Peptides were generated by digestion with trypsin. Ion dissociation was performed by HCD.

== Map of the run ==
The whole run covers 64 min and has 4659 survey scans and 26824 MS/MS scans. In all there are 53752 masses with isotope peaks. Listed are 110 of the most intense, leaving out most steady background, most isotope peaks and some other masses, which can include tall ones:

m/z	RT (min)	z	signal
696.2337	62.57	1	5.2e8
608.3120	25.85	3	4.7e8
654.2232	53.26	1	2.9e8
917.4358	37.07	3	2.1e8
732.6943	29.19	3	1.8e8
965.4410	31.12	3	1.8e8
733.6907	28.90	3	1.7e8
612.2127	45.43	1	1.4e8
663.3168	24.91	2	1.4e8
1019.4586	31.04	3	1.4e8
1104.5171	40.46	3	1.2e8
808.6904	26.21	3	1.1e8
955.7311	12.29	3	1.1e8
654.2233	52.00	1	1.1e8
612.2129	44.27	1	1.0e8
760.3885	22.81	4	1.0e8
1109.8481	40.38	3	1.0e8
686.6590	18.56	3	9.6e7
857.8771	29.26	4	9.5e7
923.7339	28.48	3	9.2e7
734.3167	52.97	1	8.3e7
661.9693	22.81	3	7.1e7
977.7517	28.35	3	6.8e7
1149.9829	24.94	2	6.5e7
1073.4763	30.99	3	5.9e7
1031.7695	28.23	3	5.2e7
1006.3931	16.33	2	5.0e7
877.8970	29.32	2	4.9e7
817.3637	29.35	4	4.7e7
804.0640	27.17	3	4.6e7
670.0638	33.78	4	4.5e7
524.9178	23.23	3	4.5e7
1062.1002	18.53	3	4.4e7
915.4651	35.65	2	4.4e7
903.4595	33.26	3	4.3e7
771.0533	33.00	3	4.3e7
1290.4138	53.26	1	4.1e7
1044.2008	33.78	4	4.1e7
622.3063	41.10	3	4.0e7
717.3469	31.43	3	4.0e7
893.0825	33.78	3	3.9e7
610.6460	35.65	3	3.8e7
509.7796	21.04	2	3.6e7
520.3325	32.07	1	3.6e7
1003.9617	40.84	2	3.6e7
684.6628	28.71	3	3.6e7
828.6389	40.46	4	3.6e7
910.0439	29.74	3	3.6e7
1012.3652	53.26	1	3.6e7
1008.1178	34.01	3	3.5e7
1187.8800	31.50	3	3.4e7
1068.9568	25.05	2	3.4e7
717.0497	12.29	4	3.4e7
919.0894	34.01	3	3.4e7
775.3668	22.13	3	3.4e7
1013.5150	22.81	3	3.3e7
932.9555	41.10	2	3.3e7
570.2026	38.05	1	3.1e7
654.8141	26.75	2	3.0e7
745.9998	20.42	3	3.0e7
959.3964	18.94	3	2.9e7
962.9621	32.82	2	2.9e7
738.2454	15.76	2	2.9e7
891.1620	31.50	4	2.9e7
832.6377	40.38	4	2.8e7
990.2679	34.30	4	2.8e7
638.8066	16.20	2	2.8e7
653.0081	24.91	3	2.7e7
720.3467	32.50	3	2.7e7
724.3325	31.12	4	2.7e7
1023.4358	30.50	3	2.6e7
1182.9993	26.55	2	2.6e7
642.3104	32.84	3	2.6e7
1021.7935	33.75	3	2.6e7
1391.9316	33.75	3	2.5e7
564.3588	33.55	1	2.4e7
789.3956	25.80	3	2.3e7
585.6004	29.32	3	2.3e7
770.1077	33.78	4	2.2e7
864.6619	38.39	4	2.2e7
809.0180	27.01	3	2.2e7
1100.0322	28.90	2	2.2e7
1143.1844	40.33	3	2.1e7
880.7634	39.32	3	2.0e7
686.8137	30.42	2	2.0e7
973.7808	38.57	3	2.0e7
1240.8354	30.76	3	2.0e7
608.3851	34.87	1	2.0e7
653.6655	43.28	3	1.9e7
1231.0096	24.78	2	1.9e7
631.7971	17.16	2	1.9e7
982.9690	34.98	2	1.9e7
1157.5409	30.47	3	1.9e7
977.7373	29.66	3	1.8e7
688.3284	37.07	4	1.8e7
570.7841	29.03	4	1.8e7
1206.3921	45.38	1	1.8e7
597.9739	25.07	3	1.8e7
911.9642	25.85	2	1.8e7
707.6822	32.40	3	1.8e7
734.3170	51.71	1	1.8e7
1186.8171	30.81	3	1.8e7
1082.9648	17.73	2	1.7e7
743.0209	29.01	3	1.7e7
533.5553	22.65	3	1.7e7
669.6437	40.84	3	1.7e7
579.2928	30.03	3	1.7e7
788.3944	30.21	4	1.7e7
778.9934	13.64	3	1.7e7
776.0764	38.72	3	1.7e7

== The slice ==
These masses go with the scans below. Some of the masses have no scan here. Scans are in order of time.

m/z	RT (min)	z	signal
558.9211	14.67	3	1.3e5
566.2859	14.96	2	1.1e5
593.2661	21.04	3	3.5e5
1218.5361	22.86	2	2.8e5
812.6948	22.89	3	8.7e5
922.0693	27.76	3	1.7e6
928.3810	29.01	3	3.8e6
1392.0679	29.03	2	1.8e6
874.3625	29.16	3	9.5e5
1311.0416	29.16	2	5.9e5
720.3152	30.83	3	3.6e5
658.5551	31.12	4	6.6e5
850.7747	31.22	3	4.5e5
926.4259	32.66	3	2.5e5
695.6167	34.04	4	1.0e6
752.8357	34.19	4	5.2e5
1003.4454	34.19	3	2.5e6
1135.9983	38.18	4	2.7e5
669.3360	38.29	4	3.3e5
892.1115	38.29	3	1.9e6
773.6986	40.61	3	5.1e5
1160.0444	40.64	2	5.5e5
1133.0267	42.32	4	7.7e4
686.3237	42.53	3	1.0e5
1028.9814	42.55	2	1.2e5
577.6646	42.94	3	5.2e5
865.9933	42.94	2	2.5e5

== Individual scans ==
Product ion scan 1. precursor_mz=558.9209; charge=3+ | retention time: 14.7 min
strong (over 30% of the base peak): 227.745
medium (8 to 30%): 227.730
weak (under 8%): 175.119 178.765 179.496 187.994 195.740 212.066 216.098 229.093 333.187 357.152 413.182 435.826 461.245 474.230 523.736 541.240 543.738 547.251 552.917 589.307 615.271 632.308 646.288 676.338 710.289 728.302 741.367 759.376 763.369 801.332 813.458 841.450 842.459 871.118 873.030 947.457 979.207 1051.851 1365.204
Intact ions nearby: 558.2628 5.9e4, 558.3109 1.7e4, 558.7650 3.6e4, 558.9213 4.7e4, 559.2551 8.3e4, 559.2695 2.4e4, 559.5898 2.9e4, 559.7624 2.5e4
Best candidate: VTC(+57.02)HTEPSSSQQSAR
Estimated confidence: high
Labelled peaks: 175.119: y1+, 333.187: y3+, 461.245: y4+, 589.307: y5+, 676.338: y6+, 763.369: y7+, 947.457: y9+, 474.230: y9++, 728.302: b6+, 413.182: b7++, 710.289: b6-H2O+, 552.917: prec-H2O+++, 615.271: int. PSSSQQ

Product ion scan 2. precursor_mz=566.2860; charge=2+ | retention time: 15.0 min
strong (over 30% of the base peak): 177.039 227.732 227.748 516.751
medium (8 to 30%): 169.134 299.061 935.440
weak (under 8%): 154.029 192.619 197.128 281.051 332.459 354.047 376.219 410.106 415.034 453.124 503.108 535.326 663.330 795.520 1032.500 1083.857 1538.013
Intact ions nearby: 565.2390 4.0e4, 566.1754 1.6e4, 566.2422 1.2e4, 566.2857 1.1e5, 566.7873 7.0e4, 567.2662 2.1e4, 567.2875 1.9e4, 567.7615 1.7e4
Best candidate: VPSGQSAETQK
Estimated confidence: fairly high
Labelled peaks: 376.219: y3+, 663.330: y6+, 935.440: y9+, 1032.500: y10+, 516.751: y10++, 197.128: b2+, 169.134: a2+

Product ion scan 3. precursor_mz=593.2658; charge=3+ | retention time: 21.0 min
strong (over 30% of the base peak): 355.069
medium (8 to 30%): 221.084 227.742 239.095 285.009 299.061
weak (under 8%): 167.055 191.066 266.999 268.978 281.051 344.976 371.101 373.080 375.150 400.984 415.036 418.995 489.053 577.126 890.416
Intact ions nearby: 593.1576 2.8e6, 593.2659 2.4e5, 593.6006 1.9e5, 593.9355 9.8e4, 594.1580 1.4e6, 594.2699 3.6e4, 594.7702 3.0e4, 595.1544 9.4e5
Best candidate: GPGPGGPGGAGGAR(+0.98)GGAGGGPSGD
Estimated confidence: very low
Labelled peaks: 191.066: y2+, 375.150: y4+, 890.416: b13+

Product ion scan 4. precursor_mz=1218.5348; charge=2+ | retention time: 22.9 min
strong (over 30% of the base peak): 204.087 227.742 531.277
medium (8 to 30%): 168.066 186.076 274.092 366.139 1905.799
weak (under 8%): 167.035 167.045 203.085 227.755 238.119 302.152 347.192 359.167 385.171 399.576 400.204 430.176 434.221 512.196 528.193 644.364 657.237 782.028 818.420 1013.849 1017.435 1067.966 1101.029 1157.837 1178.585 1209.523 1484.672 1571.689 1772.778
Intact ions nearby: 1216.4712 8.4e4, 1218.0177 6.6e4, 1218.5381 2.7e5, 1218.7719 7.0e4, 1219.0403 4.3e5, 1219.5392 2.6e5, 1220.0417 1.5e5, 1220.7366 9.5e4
Best candidate: MAVTSSSGGSSGSSSSSSSSSIPSAEK
Estimated confidence: fairly high
Labelled peaks: 347.192: y3+, 434.221: y4+, 531.277: y5+, 644.364: y6+, 818.420: y8+, 1484.672: y16+, 1571.689: y17+, 1772.778: y20+, 1017.435: y23++, 1067.966: y24++, 203.085: b2+, 302.152: b3+, 1905.799: b22+, 1209.523: prec-H2O++, 385.171: int. PSAE

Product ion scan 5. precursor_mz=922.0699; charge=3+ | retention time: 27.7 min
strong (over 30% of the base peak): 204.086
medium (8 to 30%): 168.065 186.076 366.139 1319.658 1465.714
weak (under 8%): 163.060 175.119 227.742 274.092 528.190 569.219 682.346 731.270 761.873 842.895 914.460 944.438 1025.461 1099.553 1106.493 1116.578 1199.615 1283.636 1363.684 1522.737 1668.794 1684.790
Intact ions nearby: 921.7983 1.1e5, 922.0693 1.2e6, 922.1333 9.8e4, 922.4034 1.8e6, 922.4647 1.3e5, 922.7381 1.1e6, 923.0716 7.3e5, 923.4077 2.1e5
Best candidate: no confident match

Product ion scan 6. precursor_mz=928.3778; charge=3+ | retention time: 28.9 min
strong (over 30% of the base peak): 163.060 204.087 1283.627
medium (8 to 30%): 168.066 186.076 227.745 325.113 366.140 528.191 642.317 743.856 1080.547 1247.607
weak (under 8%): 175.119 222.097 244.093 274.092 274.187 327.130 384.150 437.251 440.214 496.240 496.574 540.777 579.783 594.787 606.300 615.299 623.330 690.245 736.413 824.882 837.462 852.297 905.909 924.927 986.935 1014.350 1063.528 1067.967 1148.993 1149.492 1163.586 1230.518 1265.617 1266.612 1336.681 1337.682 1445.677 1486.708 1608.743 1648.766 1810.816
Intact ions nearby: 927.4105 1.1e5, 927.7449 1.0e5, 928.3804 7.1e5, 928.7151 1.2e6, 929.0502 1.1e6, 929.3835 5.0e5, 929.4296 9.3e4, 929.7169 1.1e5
Best candidate: N(+1702.58)ETIWYVR
Estimated confidence: fairly high
Labelled peaks: 175.119: y1+, 274.187: y2+, 437.251: y3+, 623.330: y4+, 736.413: y5+, 837.462: y6+, 244.093: b2+, 606.300: y4-NH3+, 327.130: b3-H2O+, 440.214: b4-H2O+, 168.066: oxonium HexNAc-2H2O, 186.076: oxonium HexNAc-H2O, 204.087: oxonium HexNAc, 366.140: oxonium HexHexNAc, 496.240: Y2+++, 528.191: oxonium Hex2HexNAc, 540.777: Y0++, 642.317: Y1++, 743.856: Y2++, 824.882: Y3++, 905.909: Y4++, 986.935: Y5++, 1080.547: Y0+, 1283.627: Y1+, 1486.708: Y2+, 1648.766: Y3+, 1810.816: Y4+, 496.574: Y2+++ 13C

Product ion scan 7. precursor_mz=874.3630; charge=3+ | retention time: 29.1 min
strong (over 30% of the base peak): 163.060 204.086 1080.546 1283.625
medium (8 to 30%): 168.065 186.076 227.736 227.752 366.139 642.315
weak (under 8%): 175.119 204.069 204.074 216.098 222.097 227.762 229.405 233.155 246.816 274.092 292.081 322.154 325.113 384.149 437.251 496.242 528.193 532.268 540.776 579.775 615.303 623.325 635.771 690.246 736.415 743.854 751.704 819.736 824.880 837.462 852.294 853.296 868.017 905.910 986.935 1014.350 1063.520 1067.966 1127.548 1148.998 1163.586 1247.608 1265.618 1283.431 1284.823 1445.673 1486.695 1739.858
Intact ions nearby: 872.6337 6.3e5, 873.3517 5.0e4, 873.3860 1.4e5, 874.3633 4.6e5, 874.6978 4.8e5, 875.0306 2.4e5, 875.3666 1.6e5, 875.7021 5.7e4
Best candidate: N(+1540.53)ETIWYVR
Estimated confidence: fairly high
Labelled peaks: 175.119: y1+, 437.251: y3+, 623.325: y4+, 736.415: y5+, 837.462: y6+, 216.098: a2+, 168.065: oxonium HexNAc-2H2O, 186.076: oxonium HexNAc-H2O, 204.086: oxonium HexNAc, 366.139: oxonium HexHexNAc, 496.242: Y2+++, 528.193: oxonium Hex2HexNAc, 540.776: Y0++, 642.315: Y1++, 743.854: Y2++, 824.880: Y3++, 905.910: Y4++, 986.935: Y5++, 1080.546: Y0+, 1283.625: Y1+, 1486.695: Y2+

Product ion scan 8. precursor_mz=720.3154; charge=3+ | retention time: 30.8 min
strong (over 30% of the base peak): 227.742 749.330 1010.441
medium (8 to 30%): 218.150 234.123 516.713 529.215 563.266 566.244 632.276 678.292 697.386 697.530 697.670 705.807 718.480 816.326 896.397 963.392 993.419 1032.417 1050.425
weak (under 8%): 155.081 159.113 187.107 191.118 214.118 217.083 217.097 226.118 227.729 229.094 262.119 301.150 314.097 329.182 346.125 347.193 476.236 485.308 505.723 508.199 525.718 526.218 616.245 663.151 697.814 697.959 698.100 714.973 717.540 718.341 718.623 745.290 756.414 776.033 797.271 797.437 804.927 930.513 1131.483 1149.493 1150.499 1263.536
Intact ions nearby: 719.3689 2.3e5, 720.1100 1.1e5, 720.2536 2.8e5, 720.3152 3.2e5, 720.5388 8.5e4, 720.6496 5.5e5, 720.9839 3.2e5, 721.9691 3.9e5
Best candidate: NNYHSEAFSVNFADSEEAK
Estimated confidence: high
Labelled peaks: 218.150: y2+, 347.193: y3+, 476.236: y4+, 563.266: y5+, 678.292: y6+, 749.330: y7+, 896.397: y8+, 1010.441: y9+, 505.723: y9++, 229.094: b2+, 529.215: b4+, 616.245: b5+, 745.290: b6+, 816.326: b7+, 963.392: b8+, 1050.425: b9+, 525.718: b9++, 1149.493: b10+, 1263.536: b11+, 632.276: b11++, 705.807: b12++, 329.182: y3-H2O+, 993.419: y9-NH3+, 1032.417: b9-H2O+, 516.713: b9-H2O++, 1131.483: b10-H2O+, 566.244: b10-H2O++, 159.113: int. SV-CO, 187.107: int. SV, 214.118: int. VN, 217.083: int. SE, 234.123: int. NF-CO, 262.119: int. NF, 301.150: int. SVN, 346.125: int. SEE, 526.218: b9++ 13C, 1150.499: b10+ 13C

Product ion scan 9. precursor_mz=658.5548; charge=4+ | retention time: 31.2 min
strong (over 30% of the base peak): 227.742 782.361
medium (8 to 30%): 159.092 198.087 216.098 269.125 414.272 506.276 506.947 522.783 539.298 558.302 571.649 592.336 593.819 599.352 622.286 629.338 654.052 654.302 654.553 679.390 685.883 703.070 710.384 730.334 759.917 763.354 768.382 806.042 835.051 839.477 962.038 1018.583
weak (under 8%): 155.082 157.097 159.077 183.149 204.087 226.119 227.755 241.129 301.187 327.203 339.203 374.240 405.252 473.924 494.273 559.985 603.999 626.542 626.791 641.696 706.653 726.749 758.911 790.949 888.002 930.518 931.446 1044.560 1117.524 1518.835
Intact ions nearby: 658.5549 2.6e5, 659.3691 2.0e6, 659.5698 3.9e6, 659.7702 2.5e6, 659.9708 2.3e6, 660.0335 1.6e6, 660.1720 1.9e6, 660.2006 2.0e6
Best candidate: GASAGVAAQHSQC(+57.02)FAAWYGHC(+57.02)PGLK
Estimated confidence: fairly high
Labelled peaks: 414.272: y4+, 768.382: y7+, 931.446: y8+, 1117.524: y9+, 706.653: y18+++, 730.334: y19+++, 763.354: y20+++, 782.361: y21+++, 806.042: y22+++, 835.051: y23+++, 626.542: y23++++, 216.098: b3+, 198.087: b3-H2O+, 269.125: b4-H2O+, 654.052: prec-H2O++++, 654.302: prec-NH3++++, 159.092: immonium W, 626.791: y23++++ 13C, 654.553: prec-NH3++++ 13C

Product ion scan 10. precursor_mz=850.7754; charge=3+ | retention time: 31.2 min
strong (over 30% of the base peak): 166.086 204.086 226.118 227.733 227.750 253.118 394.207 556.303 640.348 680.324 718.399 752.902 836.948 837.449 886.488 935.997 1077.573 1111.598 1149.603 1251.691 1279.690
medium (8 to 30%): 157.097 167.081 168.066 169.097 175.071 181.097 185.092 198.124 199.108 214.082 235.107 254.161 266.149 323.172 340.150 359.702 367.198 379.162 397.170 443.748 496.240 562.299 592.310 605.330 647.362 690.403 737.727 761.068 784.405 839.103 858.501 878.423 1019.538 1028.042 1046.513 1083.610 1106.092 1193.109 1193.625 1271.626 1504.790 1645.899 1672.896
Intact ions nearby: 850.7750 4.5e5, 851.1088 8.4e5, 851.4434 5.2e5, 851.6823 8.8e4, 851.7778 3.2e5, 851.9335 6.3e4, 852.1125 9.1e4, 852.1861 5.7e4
Best candidate: RPPPAQAPAPQPAPQPAPTPSVGSSF
Estimated confidence: high
Labelled peaks: 166.086: y1+, 253.118: y2+, 340.150: y3+, 397.170: y4+, 496.240: y5+, 680.324: y7+, 878.423: y9+, 1046.513: y11+, 1271.626: y13+, 254.161: b2+, 647.362: b6+, 718.399: b7+, 359.702: b7++, 886.488: b9+, 443.748: b9++, 1111.598: b11+, 556.303: b11++, 1279.690: b13+, 640.348: b13++, 1504.790: b15+, 752.902: b15++, 1672.896: b17+, 836.948: b17++, 935.997: b19++, 1028.042: b21++, 1077.573: b22++, 1106.092: b23++, 1149.603: b24++, 1193.109: b25++, 235.107: y2-H2O+, 379.162: y4-H2O+, 690.403: a7+, 1083.610: a11+, 1251.691: a13+, 157.097: int. VG, 167.081: int. PS-H2O, 169.097: int. PA, 175.071: int. SS, 181.097: int. PT-H2O, 185.092: int. PS, 198.124: int. PQ-CO, 199.108: int. PT, 226.118: int. PQ, 266.149: int. PPA, 323.172: int. PQP, 367.198: int. PAPT, 394.207: int. PPAQ, 562.299: int. PPPAQA, 592.310: int. PQPAPT, 837.449: b17++ 13C

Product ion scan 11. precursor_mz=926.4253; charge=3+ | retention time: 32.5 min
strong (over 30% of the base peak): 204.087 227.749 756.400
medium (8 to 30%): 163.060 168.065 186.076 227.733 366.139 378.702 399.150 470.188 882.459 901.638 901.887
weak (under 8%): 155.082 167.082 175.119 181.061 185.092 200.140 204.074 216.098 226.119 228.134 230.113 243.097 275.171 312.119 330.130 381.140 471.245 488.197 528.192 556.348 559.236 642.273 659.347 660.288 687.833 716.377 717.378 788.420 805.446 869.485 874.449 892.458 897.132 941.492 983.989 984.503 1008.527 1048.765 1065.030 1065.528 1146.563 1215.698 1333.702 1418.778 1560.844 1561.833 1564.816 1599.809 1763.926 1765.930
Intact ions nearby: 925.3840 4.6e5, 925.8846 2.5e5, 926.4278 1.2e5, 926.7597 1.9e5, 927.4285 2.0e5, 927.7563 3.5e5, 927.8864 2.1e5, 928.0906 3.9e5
Best candidate: N(+1216.42)ISYTLLPPSSNVR
Estimated confidence: fairly high
Labelled peaks: 175.119: y1+, 659.347: y6+, 756.400: y7+, 378.702: y7++, 869.485: y8+, 1333.702: y12+, 228.134: b2+, 805.446: b7+, 788.420: b7-NH3+, 200.140: a2+, 168.065: oxonium HexNAc-2H2O, 186.076: oxonium HexNAc-H2O, 204.087: oxonium HexNAc, 366.139: oxonium HexHexNAc, 528.192: oxonium Hex2HexNAc, 882.459: Y1++, 1065.030: Y3++, 1560.844: Y0+, 1763.926: Y1+, 167.082: int. PS-H2O, 185.092: int. PS, 1065.528: Y3++ 13C

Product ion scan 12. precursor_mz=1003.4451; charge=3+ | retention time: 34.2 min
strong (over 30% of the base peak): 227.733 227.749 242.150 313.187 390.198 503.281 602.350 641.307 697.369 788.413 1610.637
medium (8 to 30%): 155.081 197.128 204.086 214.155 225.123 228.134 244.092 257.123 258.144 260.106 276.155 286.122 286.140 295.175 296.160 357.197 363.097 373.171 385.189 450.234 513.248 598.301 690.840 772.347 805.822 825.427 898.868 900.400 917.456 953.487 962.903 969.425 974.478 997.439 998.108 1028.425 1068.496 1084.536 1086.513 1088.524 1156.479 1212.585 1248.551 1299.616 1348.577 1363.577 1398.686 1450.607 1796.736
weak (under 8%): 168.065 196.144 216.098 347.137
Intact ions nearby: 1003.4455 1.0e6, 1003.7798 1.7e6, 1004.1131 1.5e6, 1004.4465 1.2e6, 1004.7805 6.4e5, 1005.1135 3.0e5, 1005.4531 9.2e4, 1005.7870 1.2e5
Best candidate: QLAPGMVQQMQSVC(+57.02)SDC(+57.02)NGEGEVINEK
Estimated confidence: high
Labelled peaks: 276.155: y2+, 390.198: y3+, 503.281: y4+, 602.350: y5+, 788.413: y7+, 917.456: y8+, 974.478: y9+, 1088.524: y10+, 1248.551: y11+, 1363.577: y12+, 1450.607: y13+, 1610.637: y14+, 805.822: y14++, 1796.736: y16+, 898.868: y16++, 962.903: y17++, 1028.425: y18++, 1156.479: y20++, 1348.577: y24++, 242.150: b2+, 313.187: b3+, 598.301: b6+, 697.369: b7+, 825.427: b8+, 953.487: b9+, 1084.536: b10+, 1212.585: b11+, 1299.616: b12+, 1398.686: b13+, 258.144: y2-H2O+, 373.171: y3-NH3+, 357.197: y6-H2O++, 225.123: b2-NH3+, 295.175: b3-H2O+, 296.160: b3-NH3+, 450.234: b5-NH3+, 214.155: a2+, 997.439: prec-H2O+++, 155.081: int. PG, 216.098: int. QS, 228.134: int. VQ, 244.092: int. NE, 257.123: int. QQ, 260.106: int. QM, 286.122: int. PGM, 286.140: int. GEV, 347.137: int. MQS, 363.097: int. C(+57.02)SD, 385.189: int. PGMV, 513.248: int. PGMVQ, 641.307: int. PGMVQQ

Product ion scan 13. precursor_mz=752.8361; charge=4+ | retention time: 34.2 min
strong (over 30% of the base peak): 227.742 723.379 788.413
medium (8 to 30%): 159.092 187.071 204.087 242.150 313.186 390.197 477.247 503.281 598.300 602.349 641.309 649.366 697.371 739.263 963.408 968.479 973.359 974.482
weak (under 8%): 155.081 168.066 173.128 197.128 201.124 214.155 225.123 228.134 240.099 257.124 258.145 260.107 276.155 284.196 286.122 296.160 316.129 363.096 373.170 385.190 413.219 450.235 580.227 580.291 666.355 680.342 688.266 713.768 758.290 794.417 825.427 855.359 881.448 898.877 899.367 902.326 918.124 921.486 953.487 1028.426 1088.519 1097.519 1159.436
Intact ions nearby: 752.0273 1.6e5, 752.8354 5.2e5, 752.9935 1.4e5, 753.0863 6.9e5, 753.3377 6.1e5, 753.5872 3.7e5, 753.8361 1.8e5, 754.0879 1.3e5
The same neutral mass as scan 12, in a different charge state and at about the same time. Recurring here: that scan's y3+, y4+, y5+, y7+, y9+, y10+, y16++ and y18++.
Best candidate: QLAPGMVQQMQSVC(+57.02)SDC(+57.02)NGEGEVINEK
Estimated confidence: high
Labelled peaks: 276.155: y2+, 390.197: y3+, 503.281: y4+, 602.349: y5+, 788.413: y7+, 974.482: y9+, 1088.519: y10+, 855.359: y15++, 898.877: y16++, 1028.426: y18++, 242.150: b2+, 313.186: b3+, 598.300: b6+, 697.371: b7+, 825.427: b8+, 953.487: b9+, 258.145: y2-H2O+, 373.170: y3-NH3+, 225.123: b2-NH3+, 296.160: b3-NH3+, 450.235: b5-NH3+, 580.291: b6-H2O+, 680.342: b7-NH3+, 214.155: a2+, 286.122: int. PGM, 363.096: int. C(+57.02)SD, 385.190: int. PGMV, 641.309: int. PGMVQQ

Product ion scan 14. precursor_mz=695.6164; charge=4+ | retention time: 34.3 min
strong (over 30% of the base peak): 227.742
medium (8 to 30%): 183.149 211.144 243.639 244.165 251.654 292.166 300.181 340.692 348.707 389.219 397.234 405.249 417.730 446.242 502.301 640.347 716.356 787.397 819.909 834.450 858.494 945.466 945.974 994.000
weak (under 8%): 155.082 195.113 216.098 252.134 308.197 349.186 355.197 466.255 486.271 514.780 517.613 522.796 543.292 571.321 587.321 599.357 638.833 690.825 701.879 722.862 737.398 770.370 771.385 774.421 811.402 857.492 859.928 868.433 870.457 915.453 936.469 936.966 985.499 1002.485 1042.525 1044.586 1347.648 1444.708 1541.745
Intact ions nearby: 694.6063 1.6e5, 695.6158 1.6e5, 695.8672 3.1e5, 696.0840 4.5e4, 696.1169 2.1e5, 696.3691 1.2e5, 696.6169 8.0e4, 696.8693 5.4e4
Best candidate: PIPPPPPPPPGPPPPPTFSQANTEQPK
Estimated confidence: high
Labelled peaks: 244.165: y2+, 716.356: y6+, 787.397: y7+, 915.453: y8+, 1002.485: y9+, 1347.648: y12+, 1444.708: y13+, 722.862: y13++, 1541.745: y14+, 771.385: y14++, 819.909: y15++, 868.433: y16++, 945.466: y18++, 994.000: y19++, 1042.525: y20++, 211.144: b2+, 308.197: b3+, 405.249: b4+, 502.301: b5+, 599.357: b6+, 1044.586: b11+, 355.197: y3-NH3+, 770.370: y7-NH3+, 811.402: y15-NH3++, 859.928: y16-NH3++, 936.469: y18-H2O++, 936.966: y18-NH3++, 183.149: a2+, 252.134: int. PPG, 292.166: int. PPP, 349.186: int. PPPG, 389.219: int. PPPP, 446.242: int. PPPPG, 486.271: int. PPPPP, 543.292: int. PPPPPG, 587.321: int. PPPPPT, 945.974: y18++ 13C

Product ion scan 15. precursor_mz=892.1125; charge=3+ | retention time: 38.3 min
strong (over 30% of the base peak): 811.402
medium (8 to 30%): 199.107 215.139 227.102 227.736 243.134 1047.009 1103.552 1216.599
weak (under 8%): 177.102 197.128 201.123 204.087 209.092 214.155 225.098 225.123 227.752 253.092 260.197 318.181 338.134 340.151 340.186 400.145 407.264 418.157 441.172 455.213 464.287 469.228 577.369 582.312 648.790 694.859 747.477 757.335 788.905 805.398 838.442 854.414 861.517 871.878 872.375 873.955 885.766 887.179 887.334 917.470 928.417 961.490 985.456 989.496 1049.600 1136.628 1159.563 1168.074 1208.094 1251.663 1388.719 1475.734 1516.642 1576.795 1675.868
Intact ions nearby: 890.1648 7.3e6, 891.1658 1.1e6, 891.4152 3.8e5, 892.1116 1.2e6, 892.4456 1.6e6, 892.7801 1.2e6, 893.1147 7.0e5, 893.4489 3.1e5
Best candidate: IEPELDGSSAVTSHDSSTNGLIGFIK
Estimated confidence: high
Labelled peaks: 260.197: y2+, 407.264: y3+, 464.287: y4+, 577.369: y5+, 747.477: y7+, 861.517: y8+, 1049.600: y10+, 1136.628: y11+, 1251.663: y12+, 1388.719: y13+, 694.859: y13++, 1475.734: y14+, 1576.795: y15+, 788.905: y15++, 1675.868: y16+, 838.442: y16++, 873.955: y17++, 917.470: y18++, 989.496: y20++, 1047.009: y21++, 1103.552: y22++, 1168.074: y23++, 1216.599: y24++, 811.402: y24+++, 854.414: y25+++, 243.134: b2+, 340.186: b3+, 469.228: b4+, 582.312: b5+, 928.417: b9+, 1159.563: y23-NH3++, 1208.094: y24-NH3++, 225.123: b2-H2O+, 215.139: a2+, 199.107: int. EP-CO, 201.123: int. VT, 209.092: int. EP-H2O, 225.098: int. SH, 227.102: int. EP, 253.092: int. HD, 318.181: int. IGF, 441.172: int. TSHD, 455.213: int. PELD

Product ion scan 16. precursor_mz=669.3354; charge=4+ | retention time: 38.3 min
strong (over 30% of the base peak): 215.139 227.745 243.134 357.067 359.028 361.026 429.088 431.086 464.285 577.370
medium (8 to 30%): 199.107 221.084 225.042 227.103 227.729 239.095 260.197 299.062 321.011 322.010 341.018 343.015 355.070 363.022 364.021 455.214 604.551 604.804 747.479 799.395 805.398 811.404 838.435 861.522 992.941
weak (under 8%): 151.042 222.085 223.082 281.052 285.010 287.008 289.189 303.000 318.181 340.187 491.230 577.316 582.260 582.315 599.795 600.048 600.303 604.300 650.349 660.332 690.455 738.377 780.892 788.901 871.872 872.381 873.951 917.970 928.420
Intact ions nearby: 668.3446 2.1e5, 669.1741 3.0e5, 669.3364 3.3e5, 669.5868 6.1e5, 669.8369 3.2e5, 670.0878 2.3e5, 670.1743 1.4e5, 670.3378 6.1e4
Same neutral mass as scan 15, at another charge and at about the same time. Shared peaks include scan 15's y4+, y5+, y7+, y8+, y15++, y16++, y17++ and y24+++.
Best candidate: IEPELDGSSAVTSHDSSTNGLIGFIK
Estimated confidence: high
Labelled peaks: 260.197: y2+, 464.285: y4+, 577.370: y5+, 289.189: y5++, 690.455: y6+, 747.479: y7+, 861.522: y8+, 738.377: y14++, 788.901: y15++, 838.435: y16++, 873.951: y17++, 811.404: y24+++, 243.134: b2+, 340.187: b3+, 582.315: b5+, 928.420: b9+, 992.941: b20++, 215.139: a2+, 318.181: int. IGF, 455.214: int. PELD

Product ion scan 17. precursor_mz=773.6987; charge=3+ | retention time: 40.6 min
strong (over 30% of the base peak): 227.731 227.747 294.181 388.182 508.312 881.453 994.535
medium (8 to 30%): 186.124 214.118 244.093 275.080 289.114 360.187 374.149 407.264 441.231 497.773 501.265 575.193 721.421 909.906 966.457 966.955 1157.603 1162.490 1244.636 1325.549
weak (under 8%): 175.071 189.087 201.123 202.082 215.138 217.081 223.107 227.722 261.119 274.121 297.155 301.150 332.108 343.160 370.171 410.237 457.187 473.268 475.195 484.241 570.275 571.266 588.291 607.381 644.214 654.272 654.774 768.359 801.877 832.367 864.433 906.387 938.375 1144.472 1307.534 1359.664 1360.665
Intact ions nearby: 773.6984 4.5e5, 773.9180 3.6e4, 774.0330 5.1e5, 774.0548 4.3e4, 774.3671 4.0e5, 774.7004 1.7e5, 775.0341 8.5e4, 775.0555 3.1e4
Best candidate: SSNVLSEDQDSYLC(+57.02)NVTLFK
Estimated confidence: high
Labelled peaks: 294.181: y2+, 407.264: y3+, 508.312: y4+, 607.381: y5+, 721.421: y6+, 881.453: y7+, 441.231: y7++, 994.535: y8+, 497.773: y8++, 1157.603: y9+, 1244.636: y10+, 1359.664: y11+, 801.877: y13++, 909.906: y15++, 966.457: y16++, 175.071: b2+, 289.114: b3+, 388.182: b4+, 501.265: b5+, 832.367: b8+, 1162.490: b11+, 1325.549: b12+, 864.433: y7-NH3+, 370.171: b4-H2O+, 484.241: b5-NH3+, 571.266: b6-NH3+, 1144.472: b11-H2O+, 1307.534: b12-H2O+, 261.119: a3+, 360.187: a4+, 473.268: a5+, 186.124: int. NV-CO, 189.087: int. SE-CO, 201.123: int. LS, 202.082: int. SN, 214.118: int. NV, 215.138: int. TL, 217.081: int. SE, 244.093: int. DQ, 274.121: int. LC(+57.02), 275.080: int. C(+57.02)N, 301.150: int. SNV, 332.108: int. SED, 374.149: int. C(+57.02)NV, 475.195: int. C(+57.02)NVT, 966.955: y16++ 13C, 1360.665: y11+ 13C

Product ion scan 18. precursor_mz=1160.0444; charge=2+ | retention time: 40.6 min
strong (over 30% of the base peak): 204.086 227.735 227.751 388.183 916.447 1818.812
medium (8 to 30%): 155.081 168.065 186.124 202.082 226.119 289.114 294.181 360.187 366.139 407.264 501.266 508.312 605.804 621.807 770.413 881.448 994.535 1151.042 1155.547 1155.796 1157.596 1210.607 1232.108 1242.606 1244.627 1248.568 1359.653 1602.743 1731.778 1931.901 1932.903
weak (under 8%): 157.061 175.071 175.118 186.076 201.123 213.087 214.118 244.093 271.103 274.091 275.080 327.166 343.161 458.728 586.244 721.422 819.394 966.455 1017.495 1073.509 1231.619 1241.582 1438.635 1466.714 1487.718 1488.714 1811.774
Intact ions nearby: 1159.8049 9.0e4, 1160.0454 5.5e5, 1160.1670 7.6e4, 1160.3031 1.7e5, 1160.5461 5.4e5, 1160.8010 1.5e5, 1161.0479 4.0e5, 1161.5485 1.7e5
The same neutral mass as scan 17, at another charge and at about the same time. Shared peaks include scan 17's y4+, y6+, y7+, y8+, y9+, y10+, y11+ and y16++.
Best candidate: SSNVLSEDQDSYLC(+57.02)NVTLFK
Estimated confidence: high
Labelled peaks: 294.181: y2+, 407.264: y3+, 508.312: y4+, 721.422: y6+, 881.448: y7+, 994.535: y8+, 1157.596: y9+, 1244.627: y10+, 1359.653: y11+, 1487.718: y12+, 1602.743: y13+, 1731.778: y14+, 1818.812: y15+, 1931.901: y16+, 966.455: y16++, 175.071: b2+, 289.114: b3+, 388.183: b4+, 501.266: b5+, 1438.635: b13+, 1811.774: b16+, 157.061: b2-H2O+, 271.103: b3-H2O+, 360.187: a4+, 1151.042: prec-H2O++, 1488.714: y12+ 13C, 1932.903: y16+ 13C

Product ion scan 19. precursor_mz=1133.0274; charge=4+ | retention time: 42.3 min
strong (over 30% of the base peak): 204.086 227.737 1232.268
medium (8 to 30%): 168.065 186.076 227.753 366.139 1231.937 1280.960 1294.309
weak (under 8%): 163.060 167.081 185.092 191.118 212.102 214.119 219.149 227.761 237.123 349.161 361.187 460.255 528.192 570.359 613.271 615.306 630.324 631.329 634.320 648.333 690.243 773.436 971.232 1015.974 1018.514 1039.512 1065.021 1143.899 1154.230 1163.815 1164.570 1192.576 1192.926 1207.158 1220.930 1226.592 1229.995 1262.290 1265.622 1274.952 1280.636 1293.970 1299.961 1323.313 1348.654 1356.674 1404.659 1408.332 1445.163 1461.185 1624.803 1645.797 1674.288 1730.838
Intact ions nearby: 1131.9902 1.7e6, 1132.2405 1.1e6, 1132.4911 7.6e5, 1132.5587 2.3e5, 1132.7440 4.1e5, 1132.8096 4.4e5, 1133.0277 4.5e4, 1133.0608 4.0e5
Best candidate: no peptide assigned

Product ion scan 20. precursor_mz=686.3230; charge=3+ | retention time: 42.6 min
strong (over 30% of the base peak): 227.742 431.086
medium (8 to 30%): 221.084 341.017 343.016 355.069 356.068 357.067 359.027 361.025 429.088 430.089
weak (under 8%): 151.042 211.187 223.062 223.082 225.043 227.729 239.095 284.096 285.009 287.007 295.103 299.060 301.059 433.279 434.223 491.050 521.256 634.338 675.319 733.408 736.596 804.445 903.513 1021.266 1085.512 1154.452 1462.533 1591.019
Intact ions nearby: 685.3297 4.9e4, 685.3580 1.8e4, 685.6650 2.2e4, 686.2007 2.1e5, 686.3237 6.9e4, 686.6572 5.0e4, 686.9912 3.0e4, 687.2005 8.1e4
Best candidate: EEC(+57.02)LMFESGAVAVLSSAEK
Estimated confidence: fairly high
Labelled peaks: 434.223: y4+, 521.256: y5+, 634.338: y6+, 733.408: y7+, 804.445: y8+, 903.513: y9+, 1154.452: b10+

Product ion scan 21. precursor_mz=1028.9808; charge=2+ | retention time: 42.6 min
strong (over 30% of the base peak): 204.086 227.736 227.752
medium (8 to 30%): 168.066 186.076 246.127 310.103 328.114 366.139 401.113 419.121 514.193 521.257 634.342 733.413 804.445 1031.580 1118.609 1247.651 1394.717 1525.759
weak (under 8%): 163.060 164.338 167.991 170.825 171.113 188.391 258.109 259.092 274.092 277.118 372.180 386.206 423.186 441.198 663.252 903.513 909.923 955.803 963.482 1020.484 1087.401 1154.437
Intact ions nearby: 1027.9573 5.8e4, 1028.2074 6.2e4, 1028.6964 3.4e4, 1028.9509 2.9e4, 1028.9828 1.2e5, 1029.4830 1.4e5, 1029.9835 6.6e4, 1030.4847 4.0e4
The same neutral mass as scan 20, at another charge and at about the same time. The peaks in common include scan 20's b10+, y5+, y6+, y7+, y8+ and y9+.
Best candidate: EEC(+57.02)LMFESGAVAVLSSAEK
Estimated confidence: high
Labelled peaks: 521.257: y5+, 634.342: y6+, 733.413: y7+, 804.445: y8+, 903.513: y9+, 1031.580: y11+, 1118.609: y12+, 1247.651: y13+, 1394.717: y14+, 1525.759: y15+, 259.092: b2+, 419.121: b3+, 663.252: b5+, 1154.437: b10+, 401.113: b3-H2O+, 514.193: b4-H2O+, 1020.484: prec-NH3++, 171.113: int. AV, 277.118: int. FE

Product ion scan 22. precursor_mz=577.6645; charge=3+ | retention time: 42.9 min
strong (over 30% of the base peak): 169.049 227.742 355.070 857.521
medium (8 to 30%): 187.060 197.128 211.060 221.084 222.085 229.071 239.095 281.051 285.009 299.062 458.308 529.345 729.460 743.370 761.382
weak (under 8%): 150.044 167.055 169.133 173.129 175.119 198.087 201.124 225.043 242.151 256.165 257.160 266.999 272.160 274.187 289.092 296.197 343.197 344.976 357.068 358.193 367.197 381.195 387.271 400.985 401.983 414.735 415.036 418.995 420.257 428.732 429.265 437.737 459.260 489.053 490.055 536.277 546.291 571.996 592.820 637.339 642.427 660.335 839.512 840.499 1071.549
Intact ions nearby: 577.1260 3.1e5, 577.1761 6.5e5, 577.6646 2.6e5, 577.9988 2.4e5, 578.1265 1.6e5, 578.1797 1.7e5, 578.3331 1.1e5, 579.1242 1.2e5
Best candidate: PVVYSNTIQSLAAIVR
Estimated confidence: high
Labelled peaks: 175.119: y1+, 274.187: y2+, 387.271: y3+, 458.308: y4+, 529.345: y5+, 642.427: y6+, 729.460: y7+, 857.521: y8+, 429.265: y8++, 197.128: b2+, 296.197: b3+, 459.260: b4+, 546.291: b5+, 660.335: b6+, 761.382: b7+, 257.160: y2-NH3+, 839.512: y8-H2O+, 840.499: y8-NH3+, 420.257: y8-H2O++, 743.370: b7-H2O+, 1071.549: b10-H2O+, 169.133: a2+, 256.165: int. LAA, 272.160: int. SLA, 343.197: int. TIQ

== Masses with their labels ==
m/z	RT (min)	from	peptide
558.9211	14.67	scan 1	VTC(+57.02)HTEPSSSQQSAR
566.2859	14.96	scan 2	VPSGQSAETQK
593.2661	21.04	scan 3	GPGPGGPGGAGGAR(+0.98)GGAGGGPSGD (only a guess)
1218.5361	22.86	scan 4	MAVTSSSGGSSGSSSSSSSSSIPSAEK
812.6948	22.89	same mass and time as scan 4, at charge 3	MAVTSSSGGSSGSSSSSSSSSIPSAEK
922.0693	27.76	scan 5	unassigned
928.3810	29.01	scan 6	N(+1702.58)ETIWYVR
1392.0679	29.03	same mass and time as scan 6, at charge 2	N(+1702.58)ETIWYVR
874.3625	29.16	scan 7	N(+1540.53)ETIWYVR
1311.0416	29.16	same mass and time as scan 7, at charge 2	N(+1540.53)ETIWYVR
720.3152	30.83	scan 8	NNYHSEAFSVNFADSEEAK
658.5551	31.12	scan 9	GASAGVAAQHSQC(+57.02)FAAWYGHC(+57.02)PGLK
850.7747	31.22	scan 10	RPPPAQAPAPQPAPQPAPTPSVGSSF
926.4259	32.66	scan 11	N(+1216.42)ISYTLLPPSSNVR
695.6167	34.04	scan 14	PIPPPPPPPPGPPPPPTFSQANTEQPK
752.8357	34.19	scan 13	QLAPGMVQQMQSVC(+57.02)SDC(+57.02)NGEGEVINEK
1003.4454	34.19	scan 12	QLAPGMVQQMQSVC(+57.02)SDC(+57.02)NGEGEVINEK
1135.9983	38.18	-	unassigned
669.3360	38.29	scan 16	IEPELDGSSAVTSHDSSTNGLIGFIK
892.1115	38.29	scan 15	IEPELDGSSAVTSHDSSTNGLIGFIK
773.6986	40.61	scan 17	SSNVLSEDQDSYLC(+57.02)NVTLFK
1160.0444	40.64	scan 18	SSNVLSEDQDSYLC(+57.02)NVTLFK
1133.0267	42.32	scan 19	unassigned
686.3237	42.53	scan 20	EEC(+57.02)LMFESGAVAVLSSAEK
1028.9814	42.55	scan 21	EEC(+57.02)LMFESGAVAVLSSAEK
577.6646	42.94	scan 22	PVVYSNTIQSLAAIVR
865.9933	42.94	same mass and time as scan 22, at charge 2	PVVYSNTIQSLAAIVR